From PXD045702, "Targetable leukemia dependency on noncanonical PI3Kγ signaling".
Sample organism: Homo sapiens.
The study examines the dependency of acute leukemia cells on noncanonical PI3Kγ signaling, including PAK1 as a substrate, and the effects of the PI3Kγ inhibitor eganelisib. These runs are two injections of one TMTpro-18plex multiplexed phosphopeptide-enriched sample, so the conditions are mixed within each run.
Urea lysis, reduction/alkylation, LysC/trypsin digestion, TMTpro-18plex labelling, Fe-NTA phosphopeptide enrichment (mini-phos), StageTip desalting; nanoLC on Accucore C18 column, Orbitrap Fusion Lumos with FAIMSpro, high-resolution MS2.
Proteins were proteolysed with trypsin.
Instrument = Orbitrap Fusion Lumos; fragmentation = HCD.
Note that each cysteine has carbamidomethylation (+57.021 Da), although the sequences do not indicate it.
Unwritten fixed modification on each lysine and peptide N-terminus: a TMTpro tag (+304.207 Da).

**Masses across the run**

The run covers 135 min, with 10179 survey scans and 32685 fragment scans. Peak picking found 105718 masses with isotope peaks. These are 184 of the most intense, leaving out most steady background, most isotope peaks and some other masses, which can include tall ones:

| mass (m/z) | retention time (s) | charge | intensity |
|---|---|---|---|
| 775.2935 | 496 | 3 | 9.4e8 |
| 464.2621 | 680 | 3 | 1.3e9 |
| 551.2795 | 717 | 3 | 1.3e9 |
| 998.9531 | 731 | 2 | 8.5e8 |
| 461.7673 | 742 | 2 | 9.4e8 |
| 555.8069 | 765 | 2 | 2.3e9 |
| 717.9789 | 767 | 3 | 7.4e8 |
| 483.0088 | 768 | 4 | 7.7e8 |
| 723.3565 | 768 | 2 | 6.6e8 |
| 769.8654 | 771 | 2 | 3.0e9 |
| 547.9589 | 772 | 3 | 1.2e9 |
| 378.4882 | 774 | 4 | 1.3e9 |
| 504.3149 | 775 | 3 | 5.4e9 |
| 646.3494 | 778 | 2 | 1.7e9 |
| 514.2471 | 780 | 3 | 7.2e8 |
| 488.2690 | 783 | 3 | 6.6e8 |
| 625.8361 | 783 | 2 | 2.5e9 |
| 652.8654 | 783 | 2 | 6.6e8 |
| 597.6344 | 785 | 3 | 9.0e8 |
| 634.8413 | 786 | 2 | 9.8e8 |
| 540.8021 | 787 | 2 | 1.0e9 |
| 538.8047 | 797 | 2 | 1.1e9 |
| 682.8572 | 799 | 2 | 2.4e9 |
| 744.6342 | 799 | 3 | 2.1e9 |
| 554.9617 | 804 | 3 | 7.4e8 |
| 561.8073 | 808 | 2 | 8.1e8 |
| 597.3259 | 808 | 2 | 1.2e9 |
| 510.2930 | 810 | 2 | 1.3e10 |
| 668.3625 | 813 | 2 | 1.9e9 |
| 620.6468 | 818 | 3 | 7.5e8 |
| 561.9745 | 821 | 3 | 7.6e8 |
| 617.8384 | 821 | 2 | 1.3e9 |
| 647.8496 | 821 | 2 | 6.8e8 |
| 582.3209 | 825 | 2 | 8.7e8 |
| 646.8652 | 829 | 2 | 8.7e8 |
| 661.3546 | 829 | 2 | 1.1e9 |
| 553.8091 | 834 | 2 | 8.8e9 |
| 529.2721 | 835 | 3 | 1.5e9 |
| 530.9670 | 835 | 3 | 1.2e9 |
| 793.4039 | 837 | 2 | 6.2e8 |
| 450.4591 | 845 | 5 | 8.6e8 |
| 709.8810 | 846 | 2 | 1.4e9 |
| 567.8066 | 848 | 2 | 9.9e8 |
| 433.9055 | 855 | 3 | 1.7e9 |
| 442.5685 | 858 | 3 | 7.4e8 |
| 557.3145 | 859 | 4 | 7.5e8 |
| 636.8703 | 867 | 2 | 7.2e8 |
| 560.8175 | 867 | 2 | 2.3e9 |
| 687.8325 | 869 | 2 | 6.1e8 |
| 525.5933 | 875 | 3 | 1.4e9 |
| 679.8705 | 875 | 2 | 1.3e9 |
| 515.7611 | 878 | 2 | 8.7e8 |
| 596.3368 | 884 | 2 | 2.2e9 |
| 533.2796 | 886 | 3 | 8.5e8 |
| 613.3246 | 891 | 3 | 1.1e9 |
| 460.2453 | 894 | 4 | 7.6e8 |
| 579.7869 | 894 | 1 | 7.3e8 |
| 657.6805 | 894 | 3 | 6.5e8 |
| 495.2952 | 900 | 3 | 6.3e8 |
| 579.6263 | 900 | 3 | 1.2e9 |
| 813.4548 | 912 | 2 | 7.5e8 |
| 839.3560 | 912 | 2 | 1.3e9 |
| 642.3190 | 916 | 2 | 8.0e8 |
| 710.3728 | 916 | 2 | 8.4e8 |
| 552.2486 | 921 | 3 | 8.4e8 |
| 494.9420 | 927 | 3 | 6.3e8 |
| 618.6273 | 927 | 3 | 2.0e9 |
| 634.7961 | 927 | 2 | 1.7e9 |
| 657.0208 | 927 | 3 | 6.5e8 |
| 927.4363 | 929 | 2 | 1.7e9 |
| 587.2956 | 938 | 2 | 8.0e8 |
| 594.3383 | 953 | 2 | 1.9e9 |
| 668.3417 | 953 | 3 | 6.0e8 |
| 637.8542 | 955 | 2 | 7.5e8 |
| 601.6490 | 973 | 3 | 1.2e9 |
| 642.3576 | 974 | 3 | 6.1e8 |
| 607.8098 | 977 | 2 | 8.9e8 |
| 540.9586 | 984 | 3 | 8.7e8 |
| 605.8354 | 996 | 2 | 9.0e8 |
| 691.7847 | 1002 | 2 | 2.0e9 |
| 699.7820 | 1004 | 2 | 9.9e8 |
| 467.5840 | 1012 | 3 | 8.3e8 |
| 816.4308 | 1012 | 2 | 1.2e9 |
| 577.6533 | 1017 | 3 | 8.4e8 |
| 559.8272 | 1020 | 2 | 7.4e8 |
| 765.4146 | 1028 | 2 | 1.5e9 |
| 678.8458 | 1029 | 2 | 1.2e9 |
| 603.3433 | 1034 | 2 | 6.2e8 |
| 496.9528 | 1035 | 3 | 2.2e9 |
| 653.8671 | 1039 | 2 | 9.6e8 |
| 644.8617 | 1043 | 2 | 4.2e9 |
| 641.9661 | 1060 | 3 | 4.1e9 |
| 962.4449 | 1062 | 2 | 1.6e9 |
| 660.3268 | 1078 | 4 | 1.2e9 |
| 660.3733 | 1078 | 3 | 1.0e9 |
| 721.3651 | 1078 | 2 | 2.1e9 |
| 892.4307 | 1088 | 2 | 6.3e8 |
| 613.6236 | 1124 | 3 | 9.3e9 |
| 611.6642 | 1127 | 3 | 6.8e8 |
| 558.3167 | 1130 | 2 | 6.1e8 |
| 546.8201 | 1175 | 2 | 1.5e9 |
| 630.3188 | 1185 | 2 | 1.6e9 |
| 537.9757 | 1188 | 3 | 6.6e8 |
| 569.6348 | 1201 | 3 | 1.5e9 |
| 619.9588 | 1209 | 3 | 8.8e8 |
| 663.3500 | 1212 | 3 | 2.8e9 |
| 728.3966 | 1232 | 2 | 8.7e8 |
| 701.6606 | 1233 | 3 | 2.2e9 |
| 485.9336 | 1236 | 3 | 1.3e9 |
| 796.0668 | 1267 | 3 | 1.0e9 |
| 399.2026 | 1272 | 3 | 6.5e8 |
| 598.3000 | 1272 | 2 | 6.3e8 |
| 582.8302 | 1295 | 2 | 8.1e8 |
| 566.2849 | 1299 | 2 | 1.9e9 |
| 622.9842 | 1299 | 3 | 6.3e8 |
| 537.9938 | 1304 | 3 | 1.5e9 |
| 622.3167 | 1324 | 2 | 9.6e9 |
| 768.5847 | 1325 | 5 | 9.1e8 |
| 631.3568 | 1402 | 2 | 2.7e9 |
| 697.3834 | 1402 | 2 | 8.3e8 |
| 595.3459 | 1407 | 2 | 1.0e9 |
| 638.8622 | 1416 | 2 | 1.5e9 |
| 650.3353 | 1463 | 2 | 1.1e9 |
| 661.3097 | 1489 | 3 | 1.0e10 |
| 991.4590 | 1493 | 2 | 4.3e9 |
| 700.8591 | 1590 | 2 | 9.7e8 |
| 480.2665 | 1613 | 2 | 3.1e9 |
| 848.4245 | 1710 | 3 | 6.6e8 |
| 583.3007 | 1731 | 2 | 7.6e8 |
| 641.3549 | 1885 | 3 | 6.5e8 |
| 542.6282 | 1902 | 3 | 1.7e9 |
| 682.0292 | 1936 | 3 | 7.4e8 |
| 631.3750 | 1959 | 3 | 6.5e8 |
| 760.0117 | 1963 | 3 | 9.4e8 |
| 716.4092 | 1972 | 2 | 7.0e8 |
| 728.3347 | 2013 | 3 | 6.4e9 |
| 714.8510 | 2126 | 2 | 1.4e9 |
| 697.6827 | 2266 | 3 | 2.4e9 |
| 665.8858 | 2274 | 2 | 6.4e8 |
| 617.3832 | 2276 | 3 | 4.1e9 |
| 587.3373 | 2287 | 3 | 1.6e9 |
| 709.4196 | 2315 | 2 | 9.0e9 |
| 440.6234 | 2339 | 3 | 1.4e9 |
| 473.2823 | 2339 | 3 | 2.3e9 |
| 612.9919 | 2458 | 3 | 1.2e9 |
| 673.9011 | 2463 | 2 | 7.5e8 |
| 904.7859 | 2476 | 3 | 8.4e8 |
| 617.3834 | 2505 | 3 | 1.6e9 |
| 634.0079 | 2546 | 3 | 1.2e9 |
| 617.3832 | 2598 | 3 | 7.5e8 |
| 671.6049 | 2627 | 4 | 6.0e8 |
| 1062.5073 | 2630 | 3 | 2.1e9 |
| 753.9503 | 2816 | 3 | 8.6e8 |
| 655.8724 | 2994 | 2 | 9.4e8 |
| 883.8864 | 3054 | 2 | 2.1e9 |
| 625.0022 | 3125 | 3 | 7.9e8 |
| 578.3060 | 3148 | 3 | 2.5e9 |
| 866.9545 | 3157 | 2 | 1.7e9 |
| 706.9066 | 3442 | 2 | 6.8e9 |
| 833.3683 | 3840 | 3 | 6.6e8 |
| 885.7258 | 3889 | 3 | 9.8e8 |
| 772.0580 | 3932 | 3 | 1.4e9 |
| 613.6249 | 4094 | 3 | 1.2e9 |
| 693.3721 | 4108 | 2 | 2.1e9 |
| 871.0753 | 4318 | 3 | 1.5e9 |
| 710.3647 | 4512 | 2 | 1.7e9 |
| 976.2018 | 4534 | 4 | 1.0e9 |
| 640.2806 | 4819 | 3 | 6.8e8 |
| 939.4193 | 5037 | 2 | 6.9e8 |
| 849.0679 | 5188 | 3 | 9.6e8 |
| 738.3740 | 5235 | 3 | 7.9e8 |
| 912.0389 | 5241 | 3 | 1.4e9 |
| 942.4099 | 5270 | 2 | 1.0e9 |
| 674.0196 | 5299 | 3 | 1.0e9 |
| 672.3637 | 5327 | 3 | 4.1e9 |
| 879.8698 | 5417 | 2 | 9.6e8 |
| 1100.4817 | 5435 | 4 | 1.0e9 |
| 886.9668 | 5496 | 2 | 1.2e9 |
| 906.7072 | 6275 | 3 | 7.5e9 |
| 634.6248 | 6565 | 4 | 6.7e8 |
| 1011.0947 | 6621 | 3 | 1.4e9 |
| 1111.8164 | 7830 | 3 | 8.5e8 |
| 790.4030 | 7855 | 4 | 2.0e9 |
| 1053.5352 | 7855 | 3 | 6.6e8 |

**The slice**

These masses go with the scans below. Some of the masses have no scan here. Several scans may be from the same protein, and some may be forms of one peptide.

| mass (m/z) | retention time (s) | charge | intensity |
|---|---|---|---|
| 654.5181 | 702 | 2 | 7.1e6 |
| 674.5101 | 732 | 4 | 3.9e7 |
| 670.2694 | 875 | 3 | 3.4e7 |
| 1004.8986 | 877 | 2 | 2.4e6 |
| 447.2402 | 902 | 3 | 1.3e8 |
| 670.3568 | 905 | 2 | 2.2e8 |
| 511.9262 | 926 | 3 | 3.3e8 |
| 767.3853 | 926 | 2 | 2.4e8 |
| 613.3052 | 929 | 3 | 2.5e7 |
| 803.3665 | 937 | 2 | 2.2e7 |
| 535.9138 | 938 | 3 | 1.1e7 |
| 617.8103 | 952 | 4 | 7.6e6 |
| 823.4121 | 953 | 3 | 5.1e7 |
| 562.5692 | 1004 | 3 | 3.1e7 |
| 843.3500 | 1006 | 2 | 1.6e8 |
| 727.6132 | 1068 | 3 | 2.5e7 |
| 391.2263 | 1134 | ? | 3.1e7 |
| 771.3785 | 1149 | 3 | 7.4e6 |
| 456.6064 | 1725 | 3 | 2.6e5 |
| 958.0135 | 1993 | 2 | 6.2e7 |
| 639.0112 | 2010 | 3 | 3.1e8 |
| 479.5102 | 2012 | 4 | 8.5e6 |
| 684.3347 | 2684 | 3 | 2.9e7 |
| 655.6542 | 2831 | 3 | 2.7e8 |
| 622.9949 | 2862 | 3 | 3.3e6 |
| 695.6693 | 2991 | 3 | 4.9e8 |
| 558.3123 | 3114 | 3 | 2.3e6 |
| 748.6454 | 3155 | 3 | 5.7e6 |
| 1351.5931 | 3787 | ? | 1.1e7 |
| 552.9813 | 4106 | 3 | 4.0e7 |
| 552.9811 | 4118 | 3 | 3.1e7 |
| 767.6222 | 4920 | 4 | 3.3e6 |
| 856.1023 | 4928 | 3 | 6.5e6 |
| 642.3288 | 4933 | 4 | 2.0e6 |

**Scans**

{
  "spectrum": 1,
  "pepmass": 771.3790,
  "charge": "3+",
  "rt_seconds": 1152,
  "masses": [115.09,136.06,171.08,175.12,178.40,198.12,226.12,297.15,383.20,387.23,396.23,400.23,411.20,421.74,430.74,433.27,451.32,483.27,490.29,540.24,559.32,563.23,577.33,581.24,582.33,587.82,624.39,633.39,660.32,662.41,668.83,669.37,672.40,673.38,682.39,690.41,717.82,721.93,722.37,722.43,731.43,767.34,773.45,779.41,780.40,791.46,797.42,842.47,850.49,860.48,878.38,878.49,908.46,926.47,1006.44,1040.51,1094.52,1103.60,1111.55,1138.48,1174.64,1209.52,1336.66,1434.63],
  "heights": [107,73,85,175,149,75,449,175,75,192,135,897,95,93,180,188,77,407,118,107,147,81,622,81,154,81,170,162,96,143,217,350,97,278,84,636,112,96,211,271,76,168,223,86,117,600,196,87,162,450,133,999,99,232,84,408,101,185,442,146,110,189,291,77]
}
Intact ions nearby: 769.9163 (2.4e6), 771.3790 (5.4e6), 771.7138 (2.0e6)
Rank 1: QGSITSPQANEQSVT[Phospho]PQR 0.99
Annotated peaks: 175.12 (y1); 198.12 (int. PQ-CO); 226.12 (int. PQ); 297.15 (int. PQA); 383.20 (y3-NH3); 400.23 (y3); 411.20 (int. PQAN); 433.27 (b1); 483.27 (y4-H3PO4); 490.29 (b2); 540.24 (int. PQANE); 559.32 (b3-H2O); 563.23 (y4-H2O); 577.33 (b3); 581.24 (y4); 582.33 (y5-H3PO4); 662.41 (a4); 668.83 (y12-H3PO4 2+); 669.37 (y6-H3PO4); 672.40 (b4-H2O); 673.38 (b4-NH3); 690.41 (b4); 717.82 (y12 2+); 767.34 (y6); 773.45 (b5-H2O); 791.46 (b5); 797.42 (y7-H3PO4); 850.49 (a6); 860.48 (b6-H2O); 878.38 (y7-NH3); 878.49 (b6); 926.47 (y8-H3PO4); 1006.44 (y8-H2O); 1040.51 (y9-H3PO4); 1103.60 (b8); 1111.55 (y10-H3PO4); 1138.48 (y9); 1174.64 (b9); 1209.52 (y10); 1336.66 (y12-H3PO4); 1434.63 (y12)

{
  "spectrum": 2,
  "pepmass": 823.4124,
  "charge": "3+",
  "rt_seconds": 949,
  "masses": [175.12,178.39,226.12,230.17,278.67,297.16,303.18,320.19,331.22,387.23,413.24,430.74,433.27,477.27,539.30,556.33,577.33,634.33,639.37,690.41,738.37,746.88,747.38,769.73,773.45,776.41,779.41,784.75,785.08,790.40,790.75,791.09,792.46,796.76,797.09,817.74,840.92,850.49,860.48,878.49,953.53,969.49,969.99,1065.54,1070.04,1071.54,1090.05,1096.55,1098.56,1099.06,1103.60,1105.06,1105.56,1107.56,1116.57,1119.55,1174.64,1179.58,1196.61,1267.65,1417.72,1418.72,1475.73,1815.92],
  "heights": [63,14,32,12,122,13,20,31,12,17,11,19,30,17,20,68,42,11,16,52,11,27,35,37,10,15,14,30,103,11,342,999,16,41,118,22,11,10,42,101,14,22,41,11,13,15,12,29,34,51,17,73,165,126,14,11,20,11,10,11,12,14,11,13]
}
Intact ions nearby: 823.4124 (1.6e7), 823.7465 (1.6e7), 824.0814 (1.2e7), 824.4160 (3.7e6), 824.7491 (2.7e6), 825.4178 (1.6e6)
Relative to scan 1, the neutral mass is about 156.10 Da heavier. Recurring here: scan 1's b1, b3, b4, b6, b8, b9 and y1. Moved by the same mass: that scan's y3 to 556.33 (y4 here).
Rank 1: QGSITSPQANEQSVT[Phospho]PQRR 0.98
Annotated peaks: 175.12 (y1); 278.67 (y4 2+); 297.16 (int. PQA); 320.19 (y5-H3PO4 2+); 331.22 (y2); 413.24 (y7-H3PO4 2+); 433.27 (b1); 477.27 (y8-H3PO4 2+); 539.30 (y4-NH3); 556.33 (y4); 577.33 (b3); 634.33 (y11-H3PO4 2+); 639.37 (y5-H3PO4); 690.41 (b4); 746.88 (y13-H3PO4 2+); 747.38 (y13-H3PO4 2+ M+1); 773.45 (b5-H2O); 790.40 (y14-H3PO4 2+); 790.75 (prec-H3PO4 3+); 817.74 (prec-NH3 3+); 840.92 (y15-H3PO4 2+); 850.49 (a6); 860.48 (b6-H2O); 878.49 (b6); 953.53 (y8-H3PO4); 969.49 (y18-H3PO4 2+); 969.99 (y18-H3PO4 2+ M+1); 1103.60 (b8); 1174.64 (b9); 1196.61 (y10-H3PO4); 1267.65 (y11-H3PO4); 1417.72 (b11); 1418.72 (b11 M+1)

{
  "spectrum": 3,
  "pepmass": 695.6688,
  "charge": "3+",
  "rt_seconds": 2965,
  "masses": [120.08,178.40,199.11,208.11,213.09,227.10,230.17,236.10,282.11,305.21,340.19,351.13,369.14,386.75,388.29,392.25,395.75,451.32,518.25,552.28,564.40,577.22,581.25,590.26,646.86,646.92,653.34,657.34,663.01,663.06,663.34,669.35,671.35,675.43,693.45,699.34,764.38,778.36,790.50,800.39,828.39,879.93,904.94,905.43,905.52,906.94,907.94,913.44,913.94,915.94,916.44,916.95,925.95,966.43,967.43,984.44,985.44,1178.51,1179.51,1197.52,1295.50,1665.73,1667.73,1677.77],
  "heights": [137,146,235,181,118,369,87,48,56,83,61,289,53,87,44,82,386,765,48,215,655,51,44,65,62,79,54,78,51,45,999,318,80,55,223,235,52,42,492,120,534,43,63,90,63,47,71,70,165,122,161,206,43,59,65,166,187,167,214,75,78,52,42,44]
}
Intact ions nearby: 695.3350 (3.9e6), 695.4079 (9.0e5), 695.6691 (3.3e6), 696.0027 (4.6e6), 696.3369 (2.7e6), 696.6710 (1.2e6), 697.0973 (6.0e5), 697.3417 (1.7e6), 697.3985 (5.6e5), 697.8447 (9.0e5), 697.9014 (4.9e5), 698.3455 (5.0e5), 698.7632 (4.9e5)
Rank 1: SCFESS[Phospho]PDPELK as its M+1 isotope 0.80 / SCFES[Phospho]SPDPELK as its M+1 isotope 0.20
Annotated peaks (best match): 120.08 (immonium F); 199.11 (int. PE-CO); 213.09 (int. PD); 227.10 (int. PE); 305.21 (intact tag); 340.19 (int. PEL); 386.75 (y4-H2O 2+); 392.25 (b1); 395.75 (y4 2+); 451.32 (y1); 552.28 (b2); 564.40 (y2); 671.35 (a3); 675.43 (y3-H2O); 693.45 (y3); 699.34 (b3); 790.50 (y4); 800.39 (a4); 828.39 (b4); 905.52 (y5); 984.44 (b6-H3PO4); 985.44 (b6-H3PO4 M+1)

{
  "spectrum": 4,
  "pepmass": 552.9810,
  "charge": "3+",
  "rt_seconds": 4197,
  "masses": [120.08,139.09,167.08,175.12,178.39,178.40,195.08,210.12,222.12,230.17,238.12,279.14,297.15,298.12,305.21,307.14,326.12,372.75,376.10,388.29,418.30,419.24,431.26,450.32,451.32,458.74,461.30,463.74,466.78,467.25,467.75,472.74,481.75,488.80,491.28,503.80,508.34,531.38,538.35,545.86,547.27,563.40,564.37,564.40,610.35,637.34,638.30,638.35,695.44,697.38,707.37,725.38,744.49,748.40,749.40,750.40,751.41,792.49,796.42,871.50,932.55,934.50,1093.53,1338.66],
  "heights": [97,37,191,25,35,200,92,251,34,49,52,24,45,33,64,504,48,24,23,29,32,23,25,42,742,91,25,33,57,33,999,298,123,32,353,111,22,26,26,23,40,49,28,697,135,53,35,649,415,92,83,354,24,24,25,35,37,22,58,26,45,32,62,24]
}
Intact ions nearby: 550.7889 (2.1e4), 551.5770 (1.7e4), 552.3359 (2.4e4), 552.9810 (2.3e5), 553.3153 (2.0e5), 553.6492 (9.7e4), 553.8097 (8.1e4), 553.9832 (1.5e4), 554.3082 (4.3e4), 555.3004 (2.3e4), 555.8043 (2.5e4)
Rank 1: GEFSAS[Dehydrated]PMLK 0.90
Annotated peaks: 120.08 (immonium F); 139.09 (int. S[Dehydrated]P-CO); 167.08 (int. S[Dehydrated]P); 238.12 (int. AS[Dehydrated]P); 298.12 (int. S[Dehydrated]PM); 305.21 (intact tag); 431.26 (y5 2+); 451.32 (y1); 466.78 (y6 2+); 491.28 (b2); 564.40 (y2); 610.35 (a3); 638.35 (b3); 695.44 (y3); 697.38 (a4); 707.37 (b4-H2O); 725.38 (b4); 792.49 (y4); 796.42 (b5); 932.55 (y6); 1093.53 (b8)

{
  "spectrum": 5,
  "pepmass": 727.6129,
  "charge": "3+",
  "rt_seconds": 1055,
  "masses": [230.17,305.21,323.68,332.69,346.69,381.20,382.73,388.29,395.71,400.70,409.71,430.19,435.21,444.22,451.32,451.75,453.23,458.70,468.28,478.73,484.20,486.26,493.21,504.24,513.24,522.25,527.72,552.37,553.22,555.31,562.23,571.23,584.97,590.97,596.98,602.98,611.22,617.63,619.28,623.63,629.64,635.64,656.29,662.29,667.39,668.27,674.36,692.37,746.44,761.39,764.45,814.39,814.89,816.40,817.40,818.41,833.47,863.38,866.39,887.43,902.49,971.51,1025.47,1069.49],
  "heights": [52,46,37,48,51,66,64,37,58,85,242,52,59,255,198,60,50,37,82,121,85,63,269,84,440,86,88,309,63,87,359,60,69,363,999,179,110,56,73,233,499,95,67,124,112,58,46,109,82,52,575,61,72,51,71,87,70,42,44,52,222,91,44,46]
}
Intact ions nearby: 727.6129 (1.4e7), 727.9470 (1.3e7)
Rank 1: YSHS[Phospho]GS[Phospho]S[Phospho]S[Phospho]PDTK 0.99
Annotated peaks: 305.21 (intact tag); 346.69 (b3 2+); 381.20 (b4-H3PO4 2+); 382.73 (y4 2+); 409.71 (b5-H3PO4 2+); 430.19 (b4 2+); 451.32 (y1); 458.70 (b5 2+); 468.28 (b1); 493.21 (b6-H3PO4 2+); 552.37 (y2); 555.31 (b2); 667.39 (y3); 674.36 (b3-H2O); 692.37 (b3); 746.44 (y4-H2O); 761.39 (b4-H3PO4); 764.45 (y4); 818.41 (b5-H3PO4); 833.47 (y5-H3PO4)

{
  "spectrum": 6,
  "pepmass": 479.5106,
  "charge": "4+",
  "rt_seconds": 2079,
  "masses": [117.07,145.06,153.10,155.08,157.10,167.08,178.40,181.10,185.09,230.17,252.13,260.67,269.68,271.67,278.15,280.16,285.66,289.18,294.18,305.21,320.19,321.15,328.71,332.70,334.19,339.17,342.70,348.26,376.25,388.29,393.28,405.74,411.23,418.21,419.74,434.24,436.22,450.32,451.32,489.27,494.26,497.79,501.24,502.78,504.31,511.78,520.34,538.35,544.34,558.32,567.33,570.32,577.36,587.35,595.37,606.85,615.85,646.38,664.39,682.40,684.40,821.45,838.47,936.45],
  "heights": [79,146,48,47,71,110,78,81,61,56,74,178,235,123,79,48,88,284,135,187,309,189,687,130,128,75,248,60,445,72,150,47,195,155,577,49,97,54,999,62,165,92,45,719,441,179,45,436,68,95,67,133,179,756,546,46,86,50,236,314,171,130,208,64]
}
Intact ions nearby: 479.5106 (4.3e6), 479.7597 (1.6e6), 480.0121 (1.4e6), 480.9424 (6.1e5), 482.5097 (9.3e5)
Rank 1: AQT[Phospho]PPGPSLSGSK 0.99
Annotated peaks: 117.07 (int. SG-CO); 145.06 (int. SG); 155.08 (int. PG); 157.10 (int. PS-CO); 167.08 (int. PS-H2O); 185.09 (int. PS); 252.13 (int. PPG); 260.67 (y2-H2O 2+); 269.68 (y2 2+); 289.18 (y3-H2O 2+); 305.21 (intact tag); 332.70 (y4-H2O 2+); 339.17 (int. PGPS); 348.26 (a1); 376.25 (b1); 436.22 (int. PPGPS); 451.32 (y1); 504.31 (b2); 520.34 (y2-H2O); 538.35 (y2); 558.32 (y9-H2O 2+); 567.33 (y9 2+); 577.36 (y3-H2O); 587.35 (b3-H3PO4); 595.37 (y3); 606.85 (y10-H2O 2+); 615.85 (y10 2+); 664.39 (y4-H2O); 682.40 (y4); 684.40 (b4-H3PO4); 838.47 (b6-H3PO4); 936.45 (b6)

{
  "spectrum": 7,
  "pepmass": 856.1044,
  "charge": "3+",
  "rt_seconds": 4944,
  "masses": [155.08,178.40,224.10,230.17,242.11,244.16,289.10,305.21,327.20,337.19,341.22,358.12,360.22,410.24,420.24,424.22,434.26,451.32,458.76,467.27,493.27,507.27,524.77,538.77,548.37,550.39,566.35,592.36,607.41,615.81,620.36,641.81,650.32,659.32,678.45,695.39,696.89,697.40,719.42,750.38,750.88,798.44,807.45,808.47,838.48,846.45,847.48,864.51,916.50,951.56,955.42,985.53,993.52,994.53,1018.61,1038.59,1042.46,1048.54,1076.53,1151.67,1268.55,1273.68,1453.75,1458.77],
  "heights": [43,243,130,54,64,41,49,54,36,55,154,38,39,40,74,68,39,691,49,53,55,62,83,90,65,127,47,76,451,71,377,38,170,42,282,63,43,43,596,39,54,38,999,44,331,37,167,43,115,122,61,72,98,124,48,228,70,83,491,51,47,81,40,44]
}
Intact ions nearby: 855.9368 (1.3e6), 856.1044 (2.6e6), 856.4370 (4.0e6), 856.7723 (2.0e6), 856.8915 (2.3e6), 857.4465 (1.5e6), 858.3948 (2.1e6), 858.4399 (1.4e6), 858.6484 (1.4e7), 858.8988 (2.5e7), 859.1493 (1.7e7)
Rank 1: DSLVQS[Phospho]CPGSLSLCAGVK 0.99
Annotated peaks: 155.08 (int. PG); 224.10 (int. PGS-H2O); 242.11 (int. PGS); 289.10 (int. CAG); 305.21 (intact tag); 341.22 (int. LVQ); 420.24 (b1); 451.32 (y1); 507.27 (b2); 550.39 (y2); 592.36 (a3); 607.41 (y3); 620.36 (b3); 678.45 (y4); 696.89 (y11 2+); 697.40 (y11 2+ M+1); 719.42 (b4); 838.48 (y5); 847.48 (b5); 916.50 (b6-H3PO4); 951.56 (y6); 1038.59 (y7); 1076.53 (b7-H3PO4); 1151.67 (y8)

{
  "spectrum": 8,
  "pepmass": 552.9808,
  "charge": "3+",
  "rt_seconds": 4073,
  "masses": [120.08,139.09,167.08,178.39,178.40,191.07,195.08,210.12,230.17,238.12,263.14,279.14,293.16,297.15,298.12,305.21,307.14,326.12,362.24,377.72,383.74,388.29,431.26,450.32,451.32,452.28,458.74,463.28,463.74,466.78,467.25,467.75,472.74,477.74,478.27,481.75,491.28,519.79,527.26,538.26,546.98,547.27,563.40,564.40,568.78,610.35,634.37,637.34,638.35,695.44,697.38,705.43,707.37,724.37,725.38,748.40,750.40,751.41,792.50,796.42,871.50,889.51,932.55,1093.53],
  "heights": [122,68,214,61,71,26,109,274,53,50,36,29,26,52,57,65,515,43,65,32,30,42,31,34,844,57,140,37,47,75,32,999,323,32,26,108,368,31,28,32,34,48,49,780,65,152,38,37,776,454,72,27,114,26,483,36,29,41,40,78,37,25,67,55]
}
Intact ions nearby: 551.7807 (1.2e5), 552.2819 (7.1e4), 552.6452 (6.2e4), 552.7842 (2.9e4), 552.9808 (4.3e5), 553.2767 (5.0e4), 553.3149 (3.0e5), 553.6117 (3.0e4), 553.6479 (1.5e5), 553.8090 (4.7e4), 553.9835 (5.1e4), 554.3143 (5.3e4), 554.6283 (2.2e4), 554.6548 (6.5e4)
The same precursor as scan 4, but 2 min earlier. The peaks in common include scan 4's b8, y1, y2, y3, y4, y5 2+, y6 and y6 2+.
Rank 1: GEFSAS[Dehydrated]PMLK 0.90
Annotated peaks: 120.08 (immonium F); 139.09 (int. S[Dehydrated]P-CO); 167.08 (int. S[Dehydrated]P); 238.12 (int. AS[Dehydrated]P); 298.12 (int. S[Dehydrated]PM); 305.21 (intact tag); 362.24 (b1); 431.26 (y5 2+); 451.32 (y1); 463.28 (a2); 466.78 (y6 2+); 491.28 (b2); 546.98 (prec-H2O 3+); 564.40 (y2); 610.35 (a3); 638.35 (b3); 695.44 (y3); 697.38 (a4); 707.37 (b4-H2O); 725.38 (b4); 792.50 (y4); 796.42 (b5); 932.55 (y6); 1093.53 (b8)

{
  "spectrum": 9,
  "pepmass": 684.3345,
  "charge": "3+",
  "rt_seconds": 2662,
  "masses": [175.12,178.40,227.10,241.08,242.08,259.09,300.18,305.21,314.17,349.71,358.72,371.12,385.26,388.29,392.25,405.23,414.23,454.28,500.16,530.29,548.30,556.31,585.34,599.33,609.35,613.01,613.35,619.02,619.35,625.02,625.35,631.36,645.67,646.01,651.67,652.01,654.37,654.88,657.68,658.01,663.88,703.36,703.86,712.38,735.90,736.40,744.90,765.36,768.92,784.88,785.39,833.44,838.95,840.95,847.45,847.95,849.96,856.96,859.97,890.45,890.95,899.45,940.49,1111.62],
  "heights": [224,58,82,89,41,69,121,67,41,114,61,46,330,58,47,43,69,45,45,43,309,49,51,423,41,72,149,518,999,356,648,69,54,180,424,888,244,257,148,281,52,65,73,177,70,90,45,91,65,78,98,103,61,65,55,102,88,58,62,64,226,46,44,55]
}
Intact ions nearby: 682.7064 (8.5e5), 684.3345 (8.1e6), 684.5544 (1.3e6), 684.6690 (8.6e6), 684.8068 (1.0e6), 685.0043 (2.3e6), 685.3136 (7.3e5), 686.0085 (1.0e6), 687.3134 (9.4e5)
Rank 1: SSS[Phospho]PVTELASRS[Phospho]PIR 0.75 / SS[Phospho]SPVTELASRS[Phospho]PIR 0.10
Annotated peaks (best match): 175.12 (y1); 305.21 (intact tag); 385.26 (y3); 392.25 (b1); 454.28 (y4-H3PO4); 548.30 (b3-H3PO4); 556.31 (y10-H3PO4 2+); 651.67 (prec-H3PO4 3+); 652.01 (prec-H3PO4 3+ M+1); 654.37 (y12-H3PO4 2+); 654.88 (y12-H3PO4 2+ M+1); 703.36 (y12 2+); 703.86 (y12 2+ M+1); 784.88 (b12-H3PO4 2+); 785.39 (b12-H3PO4 2+ M+1); 1111.62 (y10-H3PO4)

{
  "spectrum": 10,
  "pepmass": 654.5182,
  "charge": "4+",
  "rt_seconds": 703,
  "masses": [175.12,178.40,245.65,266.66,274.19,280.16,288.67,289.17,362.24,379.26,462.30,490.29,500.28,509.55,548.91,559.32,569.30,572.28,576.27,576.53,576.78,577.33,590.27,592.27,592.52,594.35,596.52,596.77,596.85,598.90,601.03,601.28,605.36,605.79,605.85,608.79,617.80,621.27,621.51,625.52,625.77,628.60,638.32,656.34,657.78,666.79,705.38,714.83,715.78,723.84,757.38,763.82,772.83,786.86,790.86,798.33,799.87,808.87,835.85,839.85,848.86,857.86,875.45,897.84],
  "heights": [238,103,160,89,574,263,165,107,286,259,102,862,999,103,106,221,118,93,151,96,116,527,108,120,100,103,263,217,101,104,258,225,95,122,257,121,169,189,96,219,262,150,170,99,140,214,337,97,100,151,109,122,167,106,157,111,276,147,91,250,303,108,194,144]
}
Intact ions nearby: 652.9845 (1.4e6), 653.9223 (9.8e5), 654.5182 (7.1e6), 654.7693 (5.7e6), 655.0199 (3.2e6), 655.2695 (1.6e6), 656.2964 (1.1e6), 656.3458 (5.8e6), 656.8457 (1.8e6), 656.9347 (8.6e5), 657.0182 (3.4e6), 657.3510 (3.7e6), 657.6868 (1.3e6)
Rank 1: GQSQTS[Phospho]PDHRS[Phospho]DTSS[Phospho]PEVR 0.80 / GQSQT[Phospho]SPDHRS[Phospho]DTSS[Phospho]PEVR 0.10 / GQSQTS[Phospho]PDHRS[Phospho]DTS[Phospho]SPEVR 0.05
Annotated peaks (best match): 175.12 (y1); 274.19 (y2); 362.24 (b1); 462.30 (a2); 490.29 (b2); 500.28 (y4); 559.32 (b3-H2O); 569.30 (y5-H3PO4); 577.33 (b3); 656.34 (y6-H3PO4); 666.79 (y11-H3PO4 2+); 705.38 (b4); 715.78 (y11 2+); 757.38 (y7-H3PO4); 772.83 (y13-H3PO4 2+); 875.45 (b6-H3PO4)

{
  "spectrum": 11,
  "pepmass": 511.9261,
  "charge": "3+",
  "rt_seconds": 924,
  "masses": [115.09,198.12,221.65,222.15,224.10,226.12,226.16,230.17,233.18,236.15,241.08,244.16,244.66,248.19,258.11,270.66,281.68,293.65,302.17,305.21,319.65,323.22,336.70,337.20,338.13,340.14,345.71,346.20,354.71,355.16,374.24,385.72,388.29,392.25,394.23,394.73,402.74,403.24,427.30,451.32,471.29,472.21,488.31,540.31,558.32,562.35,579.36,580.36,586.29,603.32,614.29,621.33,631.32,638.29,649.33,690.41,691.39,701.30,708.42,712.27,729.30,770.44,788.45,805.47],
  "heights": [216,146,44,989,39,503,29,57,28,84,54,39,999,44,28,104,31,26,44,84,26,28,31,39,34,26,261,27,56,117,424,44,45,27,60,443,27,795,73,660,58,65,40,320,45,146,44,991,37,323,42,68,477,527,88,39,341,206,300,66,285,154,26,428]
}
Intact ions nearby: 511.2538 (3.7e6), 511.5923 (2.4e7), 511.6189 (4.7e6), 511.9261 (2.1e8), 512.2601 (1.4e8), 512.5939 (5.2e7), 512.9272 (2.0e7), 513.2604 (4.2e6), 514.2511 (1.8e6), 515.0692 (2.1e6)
Rank 1: S[Phospho]PCPQEK 0.99
Annotated peaks: 198.12 (int. PQ-CO); 226.12 (int. PQ); 226.16 (y1 2+); 258.11 (int. QE); 281.68 (y2-H2O 2+); 305.21 (intact tag); 345.71 (y3-H2O 2+); 346.20 (y3-NH3 2+); 354.71 (y3 2+); 355.16 (int. PQE); 394.23 (y4-H2O 2+); 394.73 (y4-NH3 2+); 403.24 (y4 2+); 451.32 (y1); 471.29 (b2-H3PO4); 472.21 (b1); 562.35 (y2-H2O); 580.36 (y2); 631.32 (b3-H3PO4); 690.41 (y3-H2O); 691.39 (y3-NH3); 701.30 (a3); 708.42 (y3); 729.30 (b3); 788.45 (y4-NH3); 805.47 (y4)

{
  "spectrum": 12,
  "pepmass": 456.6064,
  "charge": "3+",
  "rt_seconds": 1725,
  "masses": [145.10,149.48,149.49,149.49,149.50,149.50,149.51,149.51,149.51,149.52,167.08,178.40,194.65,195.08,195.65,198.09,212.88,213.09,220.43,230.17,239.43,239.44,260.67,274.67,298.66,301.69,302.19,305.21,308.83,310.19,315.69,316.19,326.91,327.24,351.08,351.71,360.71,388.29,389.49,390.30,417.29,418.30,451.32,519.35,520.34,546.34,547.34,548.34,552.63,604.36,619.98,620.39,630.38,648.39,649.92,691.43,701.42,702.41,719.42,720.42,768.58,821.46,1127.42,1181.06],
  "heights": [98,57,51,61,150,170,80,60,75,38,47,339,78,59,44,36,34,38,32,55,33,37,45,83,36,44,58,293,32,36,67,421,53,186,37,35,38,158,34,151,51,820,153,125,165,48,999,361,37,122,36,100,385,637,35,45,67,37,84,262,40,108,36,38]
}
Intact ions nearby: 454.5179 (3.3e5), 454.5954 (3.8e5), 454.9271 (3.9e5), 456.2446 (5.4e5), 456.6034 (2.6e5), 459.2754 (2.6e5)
Rank 1: LETAES[Dehydrated]K 0.90
Annotated peaks: 260.67 (y2 2+); 305.21 (intact tag); 316.19 (y3-H2O 2+); 351.71 (y4-H2O 2+); 360.71 (y4 2+); 390.30 (a1); 418.30 (b1); 451.32 (y1); 519.35 (a2); 520.34 (y2); 547.34 (b2); 620.39 (a3); 630.38 (b3-H2O); 648.39 (b3); 691.43 (a4); 701.42 (b4-H2O); 702.41 (y4-H2O); 719.42 (b4); 720.42 (y4); 821.46 (y5)

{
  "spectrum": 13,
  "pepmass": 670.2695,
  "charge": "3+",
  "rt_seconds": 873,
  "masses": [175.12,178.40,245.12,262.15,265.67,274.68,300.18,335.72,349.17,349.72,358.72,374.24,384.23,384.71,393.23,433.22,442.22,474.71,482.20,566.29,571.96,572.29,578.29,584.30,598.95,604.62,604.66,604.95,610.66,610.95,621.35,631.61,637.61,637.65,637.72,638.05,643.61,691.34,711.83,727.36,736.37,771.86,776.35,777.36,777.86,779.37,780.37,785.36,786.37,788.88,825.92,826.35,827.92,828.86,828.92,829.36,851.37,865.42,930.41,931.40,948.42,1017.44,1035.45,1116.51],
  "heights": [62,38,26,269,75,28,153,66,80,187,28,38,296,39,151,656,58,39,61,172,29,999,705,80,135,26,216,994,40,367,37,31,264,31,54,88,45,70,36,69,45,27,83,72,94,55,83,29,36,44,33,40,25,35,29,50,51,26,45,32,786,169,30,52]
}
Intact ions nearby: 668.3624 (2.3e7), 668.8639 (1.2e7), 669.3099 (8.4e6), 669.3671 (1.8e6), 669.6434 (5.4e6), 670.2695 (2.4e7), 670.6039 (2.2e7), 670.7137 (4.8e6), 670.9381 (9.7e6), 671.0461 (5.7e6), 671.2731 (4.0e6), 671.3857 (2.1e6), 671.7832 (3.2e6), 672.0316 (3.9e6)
Rank 1: S[Phospho]RS[Phospho]VS[Phospho]PCSNVESR 0.99
Annotated peaks: 175.12 (y1); 245.12 (y2-NH3); 262.15 (y2); 265.67 (b2-H3PO4 2+); 349.17 (b3-H3PO4 2+); 474.71 (y8 2+); 482.20 (b5-H3PO4 2+); 637.61 (prec-H3PO4 3+); 691.34 (y6); 851.37 (y7); 930.41 (y8-H2O); 931.40 (y8-NH3); 948.42 (y8); 1017.44 (y9-H3PO4); 1116.51 (y10-H3PO4)

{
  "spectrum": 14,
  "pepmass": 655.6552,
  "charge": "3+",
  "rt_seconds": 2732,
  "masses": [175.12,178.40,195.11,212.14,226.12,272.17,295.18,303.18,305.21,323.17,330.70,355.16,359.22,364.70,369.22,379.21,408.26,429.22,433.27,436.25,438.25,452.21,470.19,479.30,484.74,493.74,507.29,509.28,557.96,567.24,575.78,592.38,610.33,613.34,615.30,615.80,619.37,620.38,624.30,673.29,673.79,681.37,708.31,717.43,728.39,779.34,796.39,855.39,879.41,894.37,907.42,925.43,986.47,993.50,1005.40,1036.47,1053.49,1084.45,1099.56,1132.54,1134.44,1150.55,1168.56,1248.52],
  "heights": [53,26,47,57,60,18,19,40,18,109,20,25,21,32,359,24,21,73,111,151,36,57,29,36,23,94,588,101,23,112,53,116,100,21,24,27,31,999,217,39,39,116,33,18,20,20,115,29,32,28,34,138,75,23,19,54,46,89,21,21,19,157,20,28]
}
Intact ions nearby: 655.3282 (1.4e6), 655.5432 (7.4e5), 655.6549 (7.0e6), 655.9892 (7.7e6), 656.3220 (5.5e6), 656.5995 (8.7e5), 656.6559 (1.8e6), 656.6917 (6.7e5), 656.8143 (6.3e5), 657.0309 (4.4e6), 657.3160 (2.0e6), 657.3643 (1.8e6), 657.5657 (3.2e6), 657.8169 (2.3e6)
Rank 1: MALPPQEDATAS[Phospho]PPR 0.99
Annotated peaks: 175.12 (y1); 195.11 (int. PP); 226.12 (int. PQ); 272.17 (y2); 305.21 (intact tag); 323.17 (int. PPQ); 355.16 (int. PQE); 369.22 (y3); 408.26 (a1); 436.25 (b1); 438.25 (y4-H3PO4); 452.21 (int. PPQE); 470.19 (int. PQED); 479.30 (a2); 507.29 (b2); 509.28 (y5-H3PO4); 567.24 (y10-H2O 2+); 575.78 (y11-H3PO4 2+); 592.38 (a3); 610.33 (y6-H3PO4); 620.38 (b3); 624.30 (y12-H3PO4 2+); 673.29 (y12 2+); 673.79 (y12 2+ M+1); 681.37 (y7-H3PO4); 708.31 (y6); 717.43 (b4); 779.34 (y7); 796.39 (y8-H3PO4); 894.37 (y8); 925.43 (y9-H3PO4); 1005.40 (y9-H2O); 1053.49 (y10-H3PO4); 1134.44 (y10-NH3); 1150.55 (y11-H3PO4); 1248.52 (y11)

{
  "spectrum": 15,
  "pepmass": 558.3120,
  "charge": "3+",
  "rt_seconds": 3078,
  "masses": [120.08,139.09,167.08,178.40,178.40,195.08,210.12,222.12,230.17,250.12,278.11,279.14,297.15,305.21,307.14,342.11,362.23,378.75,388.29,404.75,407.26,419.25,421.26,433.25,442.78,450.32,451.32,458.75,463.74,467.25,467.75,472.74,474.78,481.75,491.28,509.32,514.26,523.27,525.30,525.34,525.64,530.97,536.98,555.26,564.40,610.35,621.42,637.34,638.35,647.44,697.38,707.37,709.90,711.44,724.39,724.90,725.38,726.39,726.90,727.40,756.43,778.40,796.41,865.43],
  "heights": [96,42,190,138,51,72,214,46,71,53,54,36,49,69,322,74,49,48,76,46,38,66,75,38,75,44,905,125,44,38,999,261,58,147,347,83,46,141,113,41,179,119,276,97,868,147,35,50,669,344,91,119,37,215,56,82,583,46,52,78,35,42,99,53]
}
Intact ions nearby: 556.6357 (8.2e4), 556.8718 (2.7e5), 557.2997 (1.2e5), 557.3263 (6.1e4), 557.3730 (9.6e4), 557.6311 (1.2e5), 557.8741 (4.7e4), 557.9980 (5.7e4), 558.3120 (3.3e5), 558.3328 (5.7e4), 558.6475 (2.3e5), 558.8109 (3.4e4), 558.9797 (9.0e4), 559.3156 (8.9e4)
Compared with scan 4, this peptide measures about 15.99 Da heavier. Shared peaks include that scan's b2, b3, b4, b5, y1 and y2. Moved by the same mass, divided by the ion's charge: that scan's y3 to 711.44, y6 2+ to 474.78.
Rank 1: GEFSAS[Dehydrated]PM[Oxidation]LK 0.90
Annotated peaks: 120.08 (immonium F); 139.09 (int. S[Dehydrated]P-CO); 167.08 (int. S[Dehydrated]P); 305.21 (intact tag); 362.23 (b1); 404.75 (y4 2+); 442.78 (y6-CH4SO 2+); 451.32 (y1); 474.78 (y6 2+); 491.28 (b2); 536.98 (prec-CH4SO 3+); 564.40 (y2); 610.35 (a3); 638.35 (b3); 647.44 (y3-CH4SO); 697.38 (a4); 707.37 (b4-H2O); 711.44 (y3); 725.38 (b4); 778.40 (b5-H2O); 796.41 (b5); 865.43 (b6)

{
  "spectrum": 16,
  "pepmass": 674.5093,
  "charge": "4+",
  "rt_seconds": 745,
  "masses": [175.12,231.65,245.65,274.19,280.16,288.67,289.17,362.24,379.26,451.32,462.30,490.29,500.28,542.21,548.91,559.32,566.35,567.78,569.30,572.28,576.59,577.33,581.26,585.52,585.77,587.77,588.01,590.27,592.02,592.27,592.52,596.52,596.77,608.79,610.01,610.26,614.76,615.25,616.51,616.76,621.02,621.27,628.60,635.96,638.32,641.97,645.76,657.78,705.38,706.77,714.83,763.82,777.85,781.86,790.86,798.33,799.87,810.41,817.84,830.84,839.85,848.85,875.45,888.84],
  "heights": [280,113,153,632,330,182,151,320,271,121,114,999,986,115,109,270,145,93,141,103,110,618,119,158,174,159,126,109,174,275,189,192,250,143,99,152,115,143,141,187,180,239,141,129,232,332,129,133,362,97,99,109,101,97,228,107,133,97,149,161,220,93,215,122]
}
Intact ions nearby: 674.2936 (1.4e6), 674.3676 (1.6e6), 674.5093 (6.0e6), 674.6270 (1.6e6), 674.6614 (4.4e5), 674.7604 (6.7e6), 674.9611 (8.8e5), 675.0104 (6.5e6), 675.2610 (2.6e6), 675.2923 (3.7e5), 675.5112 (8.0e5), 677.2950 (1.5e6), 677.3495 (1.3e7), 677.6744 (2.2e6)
Rank 1: GQSQTS[Phospho]PDHRS[Phospho]DTS[Phospho]S[Phospho]PEVR 0.55 / GQSQTS[Phospho]PDHRSDT[Phospho]S[Phospho]S[Phospho]PEVR 0.20 / GQSQTS[Phospho]PDHRS[Phospho]DT[Phospho]SS[Phospho]PEVR 0.15
Annotated peaks (best match): 175.12 (y1); 274.19 (y2); 362.24 (b1); 462.30 (a2); 490.29 (b2); 500.28 (y4); 559.32 (b3-H2O); 569.30 (y5-H3PO4); 577.33 (b3); 705.38 (b4); 706.77 (y11-H3PO4 2+); 875.45 (b6-H3PO4)

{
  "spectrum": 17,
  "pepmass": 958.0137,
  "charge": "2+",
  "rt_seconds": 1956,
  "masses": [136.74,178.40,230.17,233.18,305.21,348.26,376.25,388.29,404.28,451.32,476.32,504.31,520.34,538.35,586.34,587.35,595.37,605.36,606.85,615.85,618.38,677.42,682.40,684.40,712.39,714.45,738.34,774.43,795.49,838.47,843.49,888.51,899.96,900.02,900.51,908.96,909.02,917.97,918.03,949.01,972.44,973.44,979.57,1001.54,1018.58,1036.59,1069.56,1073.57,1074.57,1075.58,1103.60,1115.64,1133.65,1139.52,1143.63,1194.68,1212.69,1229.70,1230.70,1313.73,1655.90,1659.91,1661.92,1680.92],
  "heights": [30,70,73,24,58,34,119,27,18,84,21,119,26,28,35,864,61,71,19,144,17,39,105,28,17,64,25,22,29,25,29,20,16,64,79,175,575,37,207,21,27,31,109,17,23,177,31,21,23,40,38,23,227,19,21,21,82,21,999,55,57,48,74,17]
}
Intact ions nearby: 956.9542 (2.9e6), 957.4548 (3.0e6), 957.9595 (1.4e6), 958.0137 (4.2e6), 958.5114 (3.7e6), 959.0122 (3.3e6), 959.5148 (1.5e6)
Same neutral mass as scan 6, in a different charge state, but 2 min earlier. Shared peaks include that scan's b1, b2, y1, y2, y3, y4 and y10 2+.
Rank 1: AQT[Phospho]PPGPSLSGSK 0.99
Annotated peaks: 305.21 (intact tag); 348.26 (a1); 376.25 (b1); 451.32 (y1); 476.32 (a2); 504.31 (b2); 520.34 (y2-H2O); 538.35 (y2); 587.35 (b3-H3PO4); 595.37 (y3); 606.85 (y10-H2O 2+); 615.85 (y10 2+); 682.40 (y4); 684.40 (b4-H3PO4); 795.49 (y5); 838.47 (b6-H3PO4); 909.02 (prec-H3PO4 2+); 949.01 (prec-H2O 2+); 979.57 (y7); 1018.58 (y8-H2O); 1036.59 (y8); 1115.64 (y9-H2O); 1133.65 (y9); 1212.69 (y10-H2O); 1230.70 (y10); 1313.73 (y11-H3PO4)

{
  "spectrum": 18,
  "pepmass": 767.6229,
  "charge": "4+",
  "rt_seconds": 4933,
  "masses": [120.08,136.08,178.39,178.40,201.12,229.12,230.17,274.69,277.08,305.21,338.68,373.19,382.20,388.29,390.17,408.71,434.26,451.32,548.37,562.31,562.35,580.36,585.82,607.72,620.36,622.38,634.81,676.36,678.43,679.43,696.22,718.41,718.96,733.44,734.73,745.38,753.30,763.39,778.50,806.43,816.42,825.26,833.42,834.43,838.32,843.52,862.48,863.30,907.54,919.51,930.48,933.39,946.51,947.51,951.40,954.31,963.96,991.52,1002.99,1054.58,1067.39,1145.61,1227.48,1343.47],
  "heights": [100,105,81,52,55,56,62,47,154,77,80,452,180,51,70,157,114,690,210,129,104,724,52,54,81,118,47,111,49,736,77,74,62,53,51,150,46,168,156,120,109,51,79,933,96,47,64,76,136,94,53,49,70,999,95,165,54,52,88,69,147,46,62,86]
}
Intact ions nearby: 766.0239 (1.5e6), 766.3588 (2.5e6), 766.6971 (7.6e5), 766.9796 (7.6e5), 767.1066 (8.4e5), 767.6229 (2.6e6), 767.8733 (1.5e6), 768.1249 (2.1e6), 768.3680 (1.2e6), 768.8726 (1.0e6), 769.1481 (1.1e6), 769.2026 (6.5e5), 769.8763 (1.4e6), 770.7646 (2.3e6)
Rank 1: EQNSALPTSS[Phospho]QDEELM[Oxidation]EVVEK 0.50 / EQNSALPTS[Phospho]SQDEELM[Oxidation]EVVEK 0.45
Annotated peaks (best match): 201.12 (int. EV-CO); 229.12 (int. EV); 277.08 (int. M[Oxidation]E); 305.21 (intact tag); 390.17 (int. ELM[Oxidation]); 434.26 (b1); 451.32 (y1); 562.31 (b2); 562.35 (y2-H2O); 580.36 (y2); 676.36 (b3); 679.43 (y3); 696.22 (int. PTSS[Phospho]QD); 745.38 (b4-H2O); 763.39 (b4); 778.50 (y4); 806.43 (a5); 816.42 (b5-H2O); 834.43 (b5); 907.54 (y5); 919.51 (a6); 930.48 (b6-NH3); 947.51 (b6); 1054.58 (y6); 1145.61 (b8)

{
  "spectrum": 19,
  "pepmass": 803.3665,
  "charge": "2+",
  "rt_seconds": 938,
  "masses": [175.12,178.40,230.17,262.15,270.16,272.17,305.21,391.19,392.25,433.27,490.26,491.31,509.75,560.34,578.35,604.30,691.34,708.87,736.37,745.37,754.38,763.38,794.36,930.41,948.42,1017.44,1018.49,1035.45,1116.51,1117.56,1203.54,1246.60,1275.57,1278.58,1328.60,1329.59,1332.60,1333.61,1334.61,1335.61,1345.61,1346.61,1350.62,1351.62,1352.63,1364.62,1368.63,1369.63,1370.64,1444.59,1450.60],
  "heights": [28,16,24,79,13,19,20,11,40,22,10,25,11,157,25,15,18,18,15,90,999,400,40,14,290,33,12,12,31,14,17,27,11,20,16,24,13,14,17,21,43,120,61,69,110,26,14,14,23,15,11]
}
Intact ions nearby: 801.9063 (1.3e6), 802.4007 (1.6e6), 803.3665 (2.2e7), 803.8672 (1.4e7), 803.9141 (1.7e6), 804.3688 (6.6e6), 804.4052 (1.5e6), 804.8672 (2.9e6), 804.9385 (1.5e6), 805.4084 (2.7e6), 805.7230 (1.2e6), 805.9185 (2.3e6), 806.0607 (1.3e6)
Against scan 13, this peptide measures about 403.07 Da lighter. Shared peaks include scan 13's y1, y2, y6 and y8.
Rank 1: SVS[Phospho]PCSNVESR 0.99
Annotated peaks: 175.12 (y1); 262.15 (y2); 305.21 (intact tag); 391.19 (y3); 392.25 (b1); 490.26 (y4); 491.31 (b2); 560.34 (b3-H3PO4); 604.30 (y5); 691.34 (y6); 754.38 (prec-H3PO4 2+); 794.36 (prec-H2O 2+); 930.41 (y8-H2O); 948.42 (y8); 1017.44 (y9-H3PO4); 1018.49 (b7-H3PO4); 1116.51 (y10-H3PO4); 1117.56 (b8-H3PO4); 1246.60 (b9-H3PO4)

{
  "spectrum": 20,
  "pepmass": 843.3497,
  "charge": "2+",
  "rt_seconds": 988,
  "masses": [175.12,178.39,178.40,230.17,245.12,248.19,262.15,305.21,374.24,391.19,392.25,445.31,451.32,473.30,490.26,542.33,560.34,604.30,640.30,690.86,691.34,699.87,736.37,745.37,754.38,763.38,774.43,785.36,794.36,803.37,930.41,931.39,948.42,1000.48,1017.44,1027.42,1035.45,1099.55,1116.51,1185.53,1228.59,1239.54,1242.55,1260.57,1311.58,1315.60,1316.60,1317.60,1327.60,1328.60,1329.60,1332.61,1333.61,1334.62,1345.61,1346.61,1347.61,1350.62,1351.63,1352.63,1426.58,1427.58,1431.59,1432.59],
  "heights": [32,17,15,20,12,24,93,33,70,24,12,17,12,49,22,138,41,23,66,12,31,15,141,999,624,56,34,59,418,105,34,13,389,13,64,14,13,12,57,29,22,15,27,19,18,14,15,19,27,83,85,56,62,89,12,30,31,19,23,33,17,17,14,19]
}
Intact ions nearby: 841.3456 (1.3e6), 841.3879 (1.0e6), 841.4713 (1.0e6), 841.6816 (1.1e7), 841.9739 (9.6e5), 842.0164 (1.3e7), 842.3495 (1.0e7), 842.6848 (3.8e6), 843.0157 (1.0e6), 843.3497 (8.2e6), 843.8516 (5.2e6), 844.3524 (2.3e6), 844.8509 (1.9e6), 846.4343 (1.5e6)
Compared with scan 19, this peptide measures about 79.97 Da heavier. The peaks in common include scan 19's y1, y2, y3, y4, y5, y6 and y8.
Rank 1: S[Phospho]VS[Phospho]PCSNVESR 0.99
Annotated peaks: 175.12 (y1); 245.12 (y2-NH3); 262.15 (y2); 305.21 (intact tag); 391.19 (y3); 473.30 (b2-H3PO4); 490.26 (y4); 604.30 (y5); 640.30 (b3-H3PO4); 691.34 (y6); 794.36 (prec-H3PO4 2+); 930.41 (y8-H2O); 931.39 (y8-NH3); 948.42 (y8); 1017.44 (y9-H3PO4); 1116.51 (y10-H3PO4)

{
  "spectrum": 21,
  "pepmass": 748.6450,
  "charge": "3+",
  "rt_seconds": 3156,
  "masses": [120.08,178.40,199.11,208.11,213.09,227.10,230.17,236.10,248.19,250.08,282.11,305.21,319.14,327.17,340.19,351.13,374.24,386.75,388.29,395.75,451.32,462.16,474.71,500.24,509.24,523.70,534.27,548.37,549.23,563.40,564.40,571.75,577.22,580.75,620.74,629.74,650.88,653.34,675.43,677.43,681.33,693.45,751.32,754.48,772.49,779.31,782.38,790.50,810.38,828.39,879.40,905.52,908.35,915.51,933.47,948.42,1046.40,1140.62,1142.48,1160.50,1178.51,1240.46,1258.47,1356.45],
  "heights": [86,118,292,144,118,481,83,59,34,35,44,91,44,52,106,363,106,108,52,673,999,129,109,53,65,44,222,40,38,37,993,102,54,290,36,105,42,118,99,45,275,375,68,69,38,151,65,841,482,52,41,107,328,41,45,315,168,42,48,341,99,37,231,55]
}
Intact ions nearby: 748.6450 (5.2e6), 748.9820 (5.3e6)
Rank 1: S[Phospho]CFES[Phospho]S[Phospho]PDPELK 0.99
Annotated peaks: 120.08 (immonium F); 199.11 (int. PE-CO); 213.09 (int. PD); 227.10 (int. PE); 305.21 (intact tag); 340.19 (int. PEL); 386.75 (y4-H2O 2+); 395.75 (y4 2+); 451.32 (y1); 534.27 (b2-H3PO4); 564.40 (y2); 675.43 (y3-H2O); 681.33 (b3-H3PO4); 693.45 (y3); 751.32 (a3); 772.49 (y4-H2O); 779.31 (b3); 790.50 (y4); 810.38 (b4-H3PO4); 905.52 (y5); 908.35 (b4); 1356.45 (b8-H3PO4)

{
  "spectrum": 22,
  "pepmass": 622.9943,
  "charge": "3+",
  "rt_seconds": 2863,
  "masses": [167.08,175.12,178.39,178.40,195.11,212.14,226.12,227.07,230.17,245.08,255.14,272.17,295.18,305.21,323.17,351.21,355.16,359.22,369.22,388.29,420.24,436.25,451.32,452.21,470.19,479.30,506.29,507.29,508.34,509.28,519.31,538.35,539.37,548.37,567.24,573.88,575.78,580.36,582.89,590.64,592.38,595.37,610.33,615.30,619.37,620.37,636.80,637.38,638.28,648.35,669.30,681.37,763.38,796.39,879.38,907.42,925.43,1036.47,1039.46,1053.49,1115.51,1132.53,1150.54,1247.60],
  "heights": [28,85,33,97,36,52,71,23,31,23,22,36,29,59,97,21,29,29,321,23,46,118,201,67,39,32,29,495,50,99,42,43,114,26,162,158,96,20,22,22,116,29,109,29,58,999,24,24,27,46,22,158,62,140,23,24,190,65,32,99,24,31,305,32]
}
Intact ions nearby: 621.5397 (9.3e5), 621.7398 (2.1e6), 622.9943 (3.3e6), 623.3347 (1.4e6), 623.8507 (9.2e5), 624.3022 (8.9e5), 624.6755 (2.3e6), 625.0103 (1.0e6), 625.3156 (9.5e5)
Compared with scan 14, this peptide measures about 97.98 Da lighter. Recurring here: that scan's b1, b2, b3, y1, y2 and y3. Moved by the same mass: scan 14's y6 to 610.33, y7 to 681.37, y8 to 796.39, y11 to 1150.54.
Rank 1: MALPPQEDATAS[Dehydrated]PPR 0.70 / MALPPQEDAT[Dehydrated]ASPPR 0.15
Annotated peaks (best match): 167.08 (int. S[Dehydrated]P); 175.12 (y1); 195.11 (int. PP); 226.12 (int. PQ); 227.07 (int. ED-H2O); 245.08 (int. ED); 255.14 (y5 2+); 272.17 (y2); 305.21 (intact tag); 323.17 (int. PPQ); 351.21 (y3-H2O); 355.16 (int. PQE); 369.22 (y3); 436.25 (b1); 452.21 (int. PPQE); 470.19 (int. PQED); 479.30 (a2); 507.29 (b2); 509.28 (y5); 567.24 (int. PPQED); 575.78 (y11 2+); 592.38 (a3); 610.33 (y6); 615.30 (y12-H2O 2+); 620.37 (b3); 638.28 (int. PPQEDA); 681.37 (y7); 796.39 (y8); 907.42 (y9-H2O); 925.43 (y9); 1036.47 (y10-NH3); 1053.49 (y10); 1132.53 (y11-H2O); 1150.54 (y11); 1247.60 (y12)

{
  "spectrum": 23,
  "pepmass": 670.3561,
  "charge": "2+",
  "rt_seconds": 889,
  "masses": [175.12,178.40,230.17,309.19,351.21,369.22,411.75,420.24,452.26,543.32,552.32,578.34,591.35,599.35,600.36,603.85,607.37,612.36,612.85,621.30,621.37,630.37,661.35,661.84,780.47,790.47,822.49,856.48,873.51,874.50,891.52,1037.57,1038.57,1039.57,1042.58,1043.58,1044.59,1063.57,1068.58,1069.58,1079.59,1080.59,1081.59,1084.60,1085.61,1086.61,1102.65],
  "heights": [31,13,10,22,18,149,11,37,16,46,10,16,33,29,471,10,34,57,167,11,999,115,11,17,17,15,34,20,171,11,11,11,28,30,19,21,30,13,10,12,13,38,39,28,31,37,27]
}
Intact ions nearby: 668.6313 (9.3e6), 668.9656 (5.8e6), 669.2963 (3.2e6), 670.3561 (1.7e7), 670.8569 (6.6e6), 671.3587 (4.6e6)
Rank 1: DTLRT[Phospho]PPR 0.98
Annotated peaks: 175.12 (y1); 351.21 (y3-H2O); 369.22 (y3); 411.75 (y7-H3PO4 2+); 420.24 (b1); 452.26 (y4-H3PO4); 621.37 (prec-H3PO4 2+); 661.35 (prec-H2O 2+); 661.84 (prec-NH3 2+); 790.47 (b4); 822.49 (y7-H3PO4); 873.51 (b5-H3PO4)

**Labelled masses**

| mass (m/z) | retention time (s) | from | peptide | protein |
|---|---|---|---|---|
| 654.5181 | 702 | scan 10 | GQSQTS[Phospho]PDHRS[Phospho]DTSS[Phospho]PEVR (site uncertain) | SRRM2 |
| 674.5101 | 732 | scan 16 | GQSQTS[Phospho]PDHRS[Phospho]DTS[Phospho]S[Phospho]PEVR (site uncertain) | SRRM2 |
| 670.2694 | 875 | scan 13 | S[Phospho]RS[Phospho]VS[Phospho]PCSNVESR | SRRM2 |
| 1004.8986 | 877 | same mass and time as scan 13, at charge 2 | S[Phospho]RS[Phospho]VS[Phospho]PCSNVESR | SRRM2 |
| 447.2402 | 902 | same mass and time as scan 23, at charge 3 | DTLRT[Phospho]PPR | SRRM2 |
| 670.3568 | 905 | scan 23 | DTLRT[Phospho]PPR | SRRM2 |
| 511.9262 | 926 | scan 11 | S[Phospho]PCPQEK | SRRM2 |
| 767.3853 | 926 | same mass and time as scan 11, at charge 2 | S[Phospho]PCPQEK | SRRM2 |
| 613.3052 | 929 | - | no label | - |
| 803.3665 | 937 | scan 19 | SVS[Phospho]PCSNVESR | SRRM2 |
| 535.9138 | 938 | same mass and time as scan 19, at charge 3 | SVS[Phospho]PCSNVESR | SRRM2 |
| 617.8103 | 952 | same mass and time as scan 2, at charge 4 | QGSITSPQANEQSVT[Phospho]PQRR | SRRM2 |
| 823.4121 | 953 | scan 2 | QGSITSPQANEQSVT[Phospho]PQRR | SRRM2 |
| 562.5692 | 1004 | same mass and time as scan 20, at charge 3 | S[Phospho]VS[Phospho]PCSNVESR | SRRM2 |
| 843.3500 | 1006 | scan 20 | S[Phospho]VS[Phospho]PCSNVESR | SRRM2 |
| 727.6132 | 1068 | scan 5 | YSHS[Phospho]GS[Phospho]S[Phospho]S[Phospho]PDTK | SRRM2 |
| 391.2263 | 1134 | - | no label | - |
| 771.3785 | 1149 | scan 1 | QGSITSPQANEQSVT[Phospho]PQR | SRRM2 |
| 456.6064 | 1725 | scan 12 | LETAES[Dehydrated]K | SRRM2 |
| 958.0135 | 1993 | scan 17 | AQT[Phospho]PPGPSLSGSK | SRRM2 |
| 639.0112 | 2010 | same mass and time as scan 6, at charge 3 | AQT[Phospho]PPGPSLSGSK | SRRM2 |
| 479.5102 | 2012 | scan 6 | AQT[Phospho]PPGPSLSGSK | SRRM2 |
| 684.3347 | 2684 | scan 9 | SSS[Phospho]PVTELASRS[Phospho]PIR (uncertain) | SRRM2, if the peptide is right |
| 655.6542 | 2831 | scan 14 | MALPPQEDATAS[Phospho]PPR | SRRM2 |
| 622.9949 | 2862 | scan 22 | MALPPQEDATAS[Dehydrated]PPR (site uncertain) | SRRM2 |
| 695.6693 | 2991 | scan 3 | SCFESS[Phospho]PDPELK as its M+1 isotope (site uncertain) | SRRM2 |
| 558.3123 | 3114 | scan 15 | GEFSAS[Dehydrated]PM[Oxidation]LK | SRRM2 |
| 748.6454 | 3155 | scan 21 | S[Phospho]CFES[Phospho]S[Phospho]PDPELK | SRRM2 |
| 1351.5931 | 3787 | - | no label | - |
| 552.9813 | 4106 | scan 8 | GEFSAS[Dehydrated]PMLK | SRRM2 |
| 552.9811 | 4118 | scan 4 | GEFSAS[Dehydrated]PMLK | SRRM2 |
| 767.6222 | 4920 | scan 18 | EQNSALPTSS[Phospho]QDEELM[Oxidation]EVVEK (site uncertain) | SRRM2 |
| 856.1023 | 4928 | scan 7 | DSLVQS[Phospho]CPGSLSLCAGVK | SRRM2 |
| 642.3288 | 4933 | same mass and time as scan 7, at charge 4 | DSLVQS[Phospho]CPGSLSLCAGVK | SRRM2 |

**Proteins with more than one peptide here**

- Scans 1, 2, 3, 4, 5, 6, 7, 8, 10, 11, 12, 13, 14, 15, 16, 17, 18, 19, 20, 21, 22 and 23: 15 peptides of Serine/arginine repetitive matrix protein 2 (SRRM2, Q9UQ35). These scans cover residues 852-882, 950-962, 967-978, 1001-1020, 1023-1040, 1059-1077, 1119-1128, 1159-1165, 1168-1182, 1204-1211 and 1224-1244 of its 2752 residues. Scan 9 may belong here too.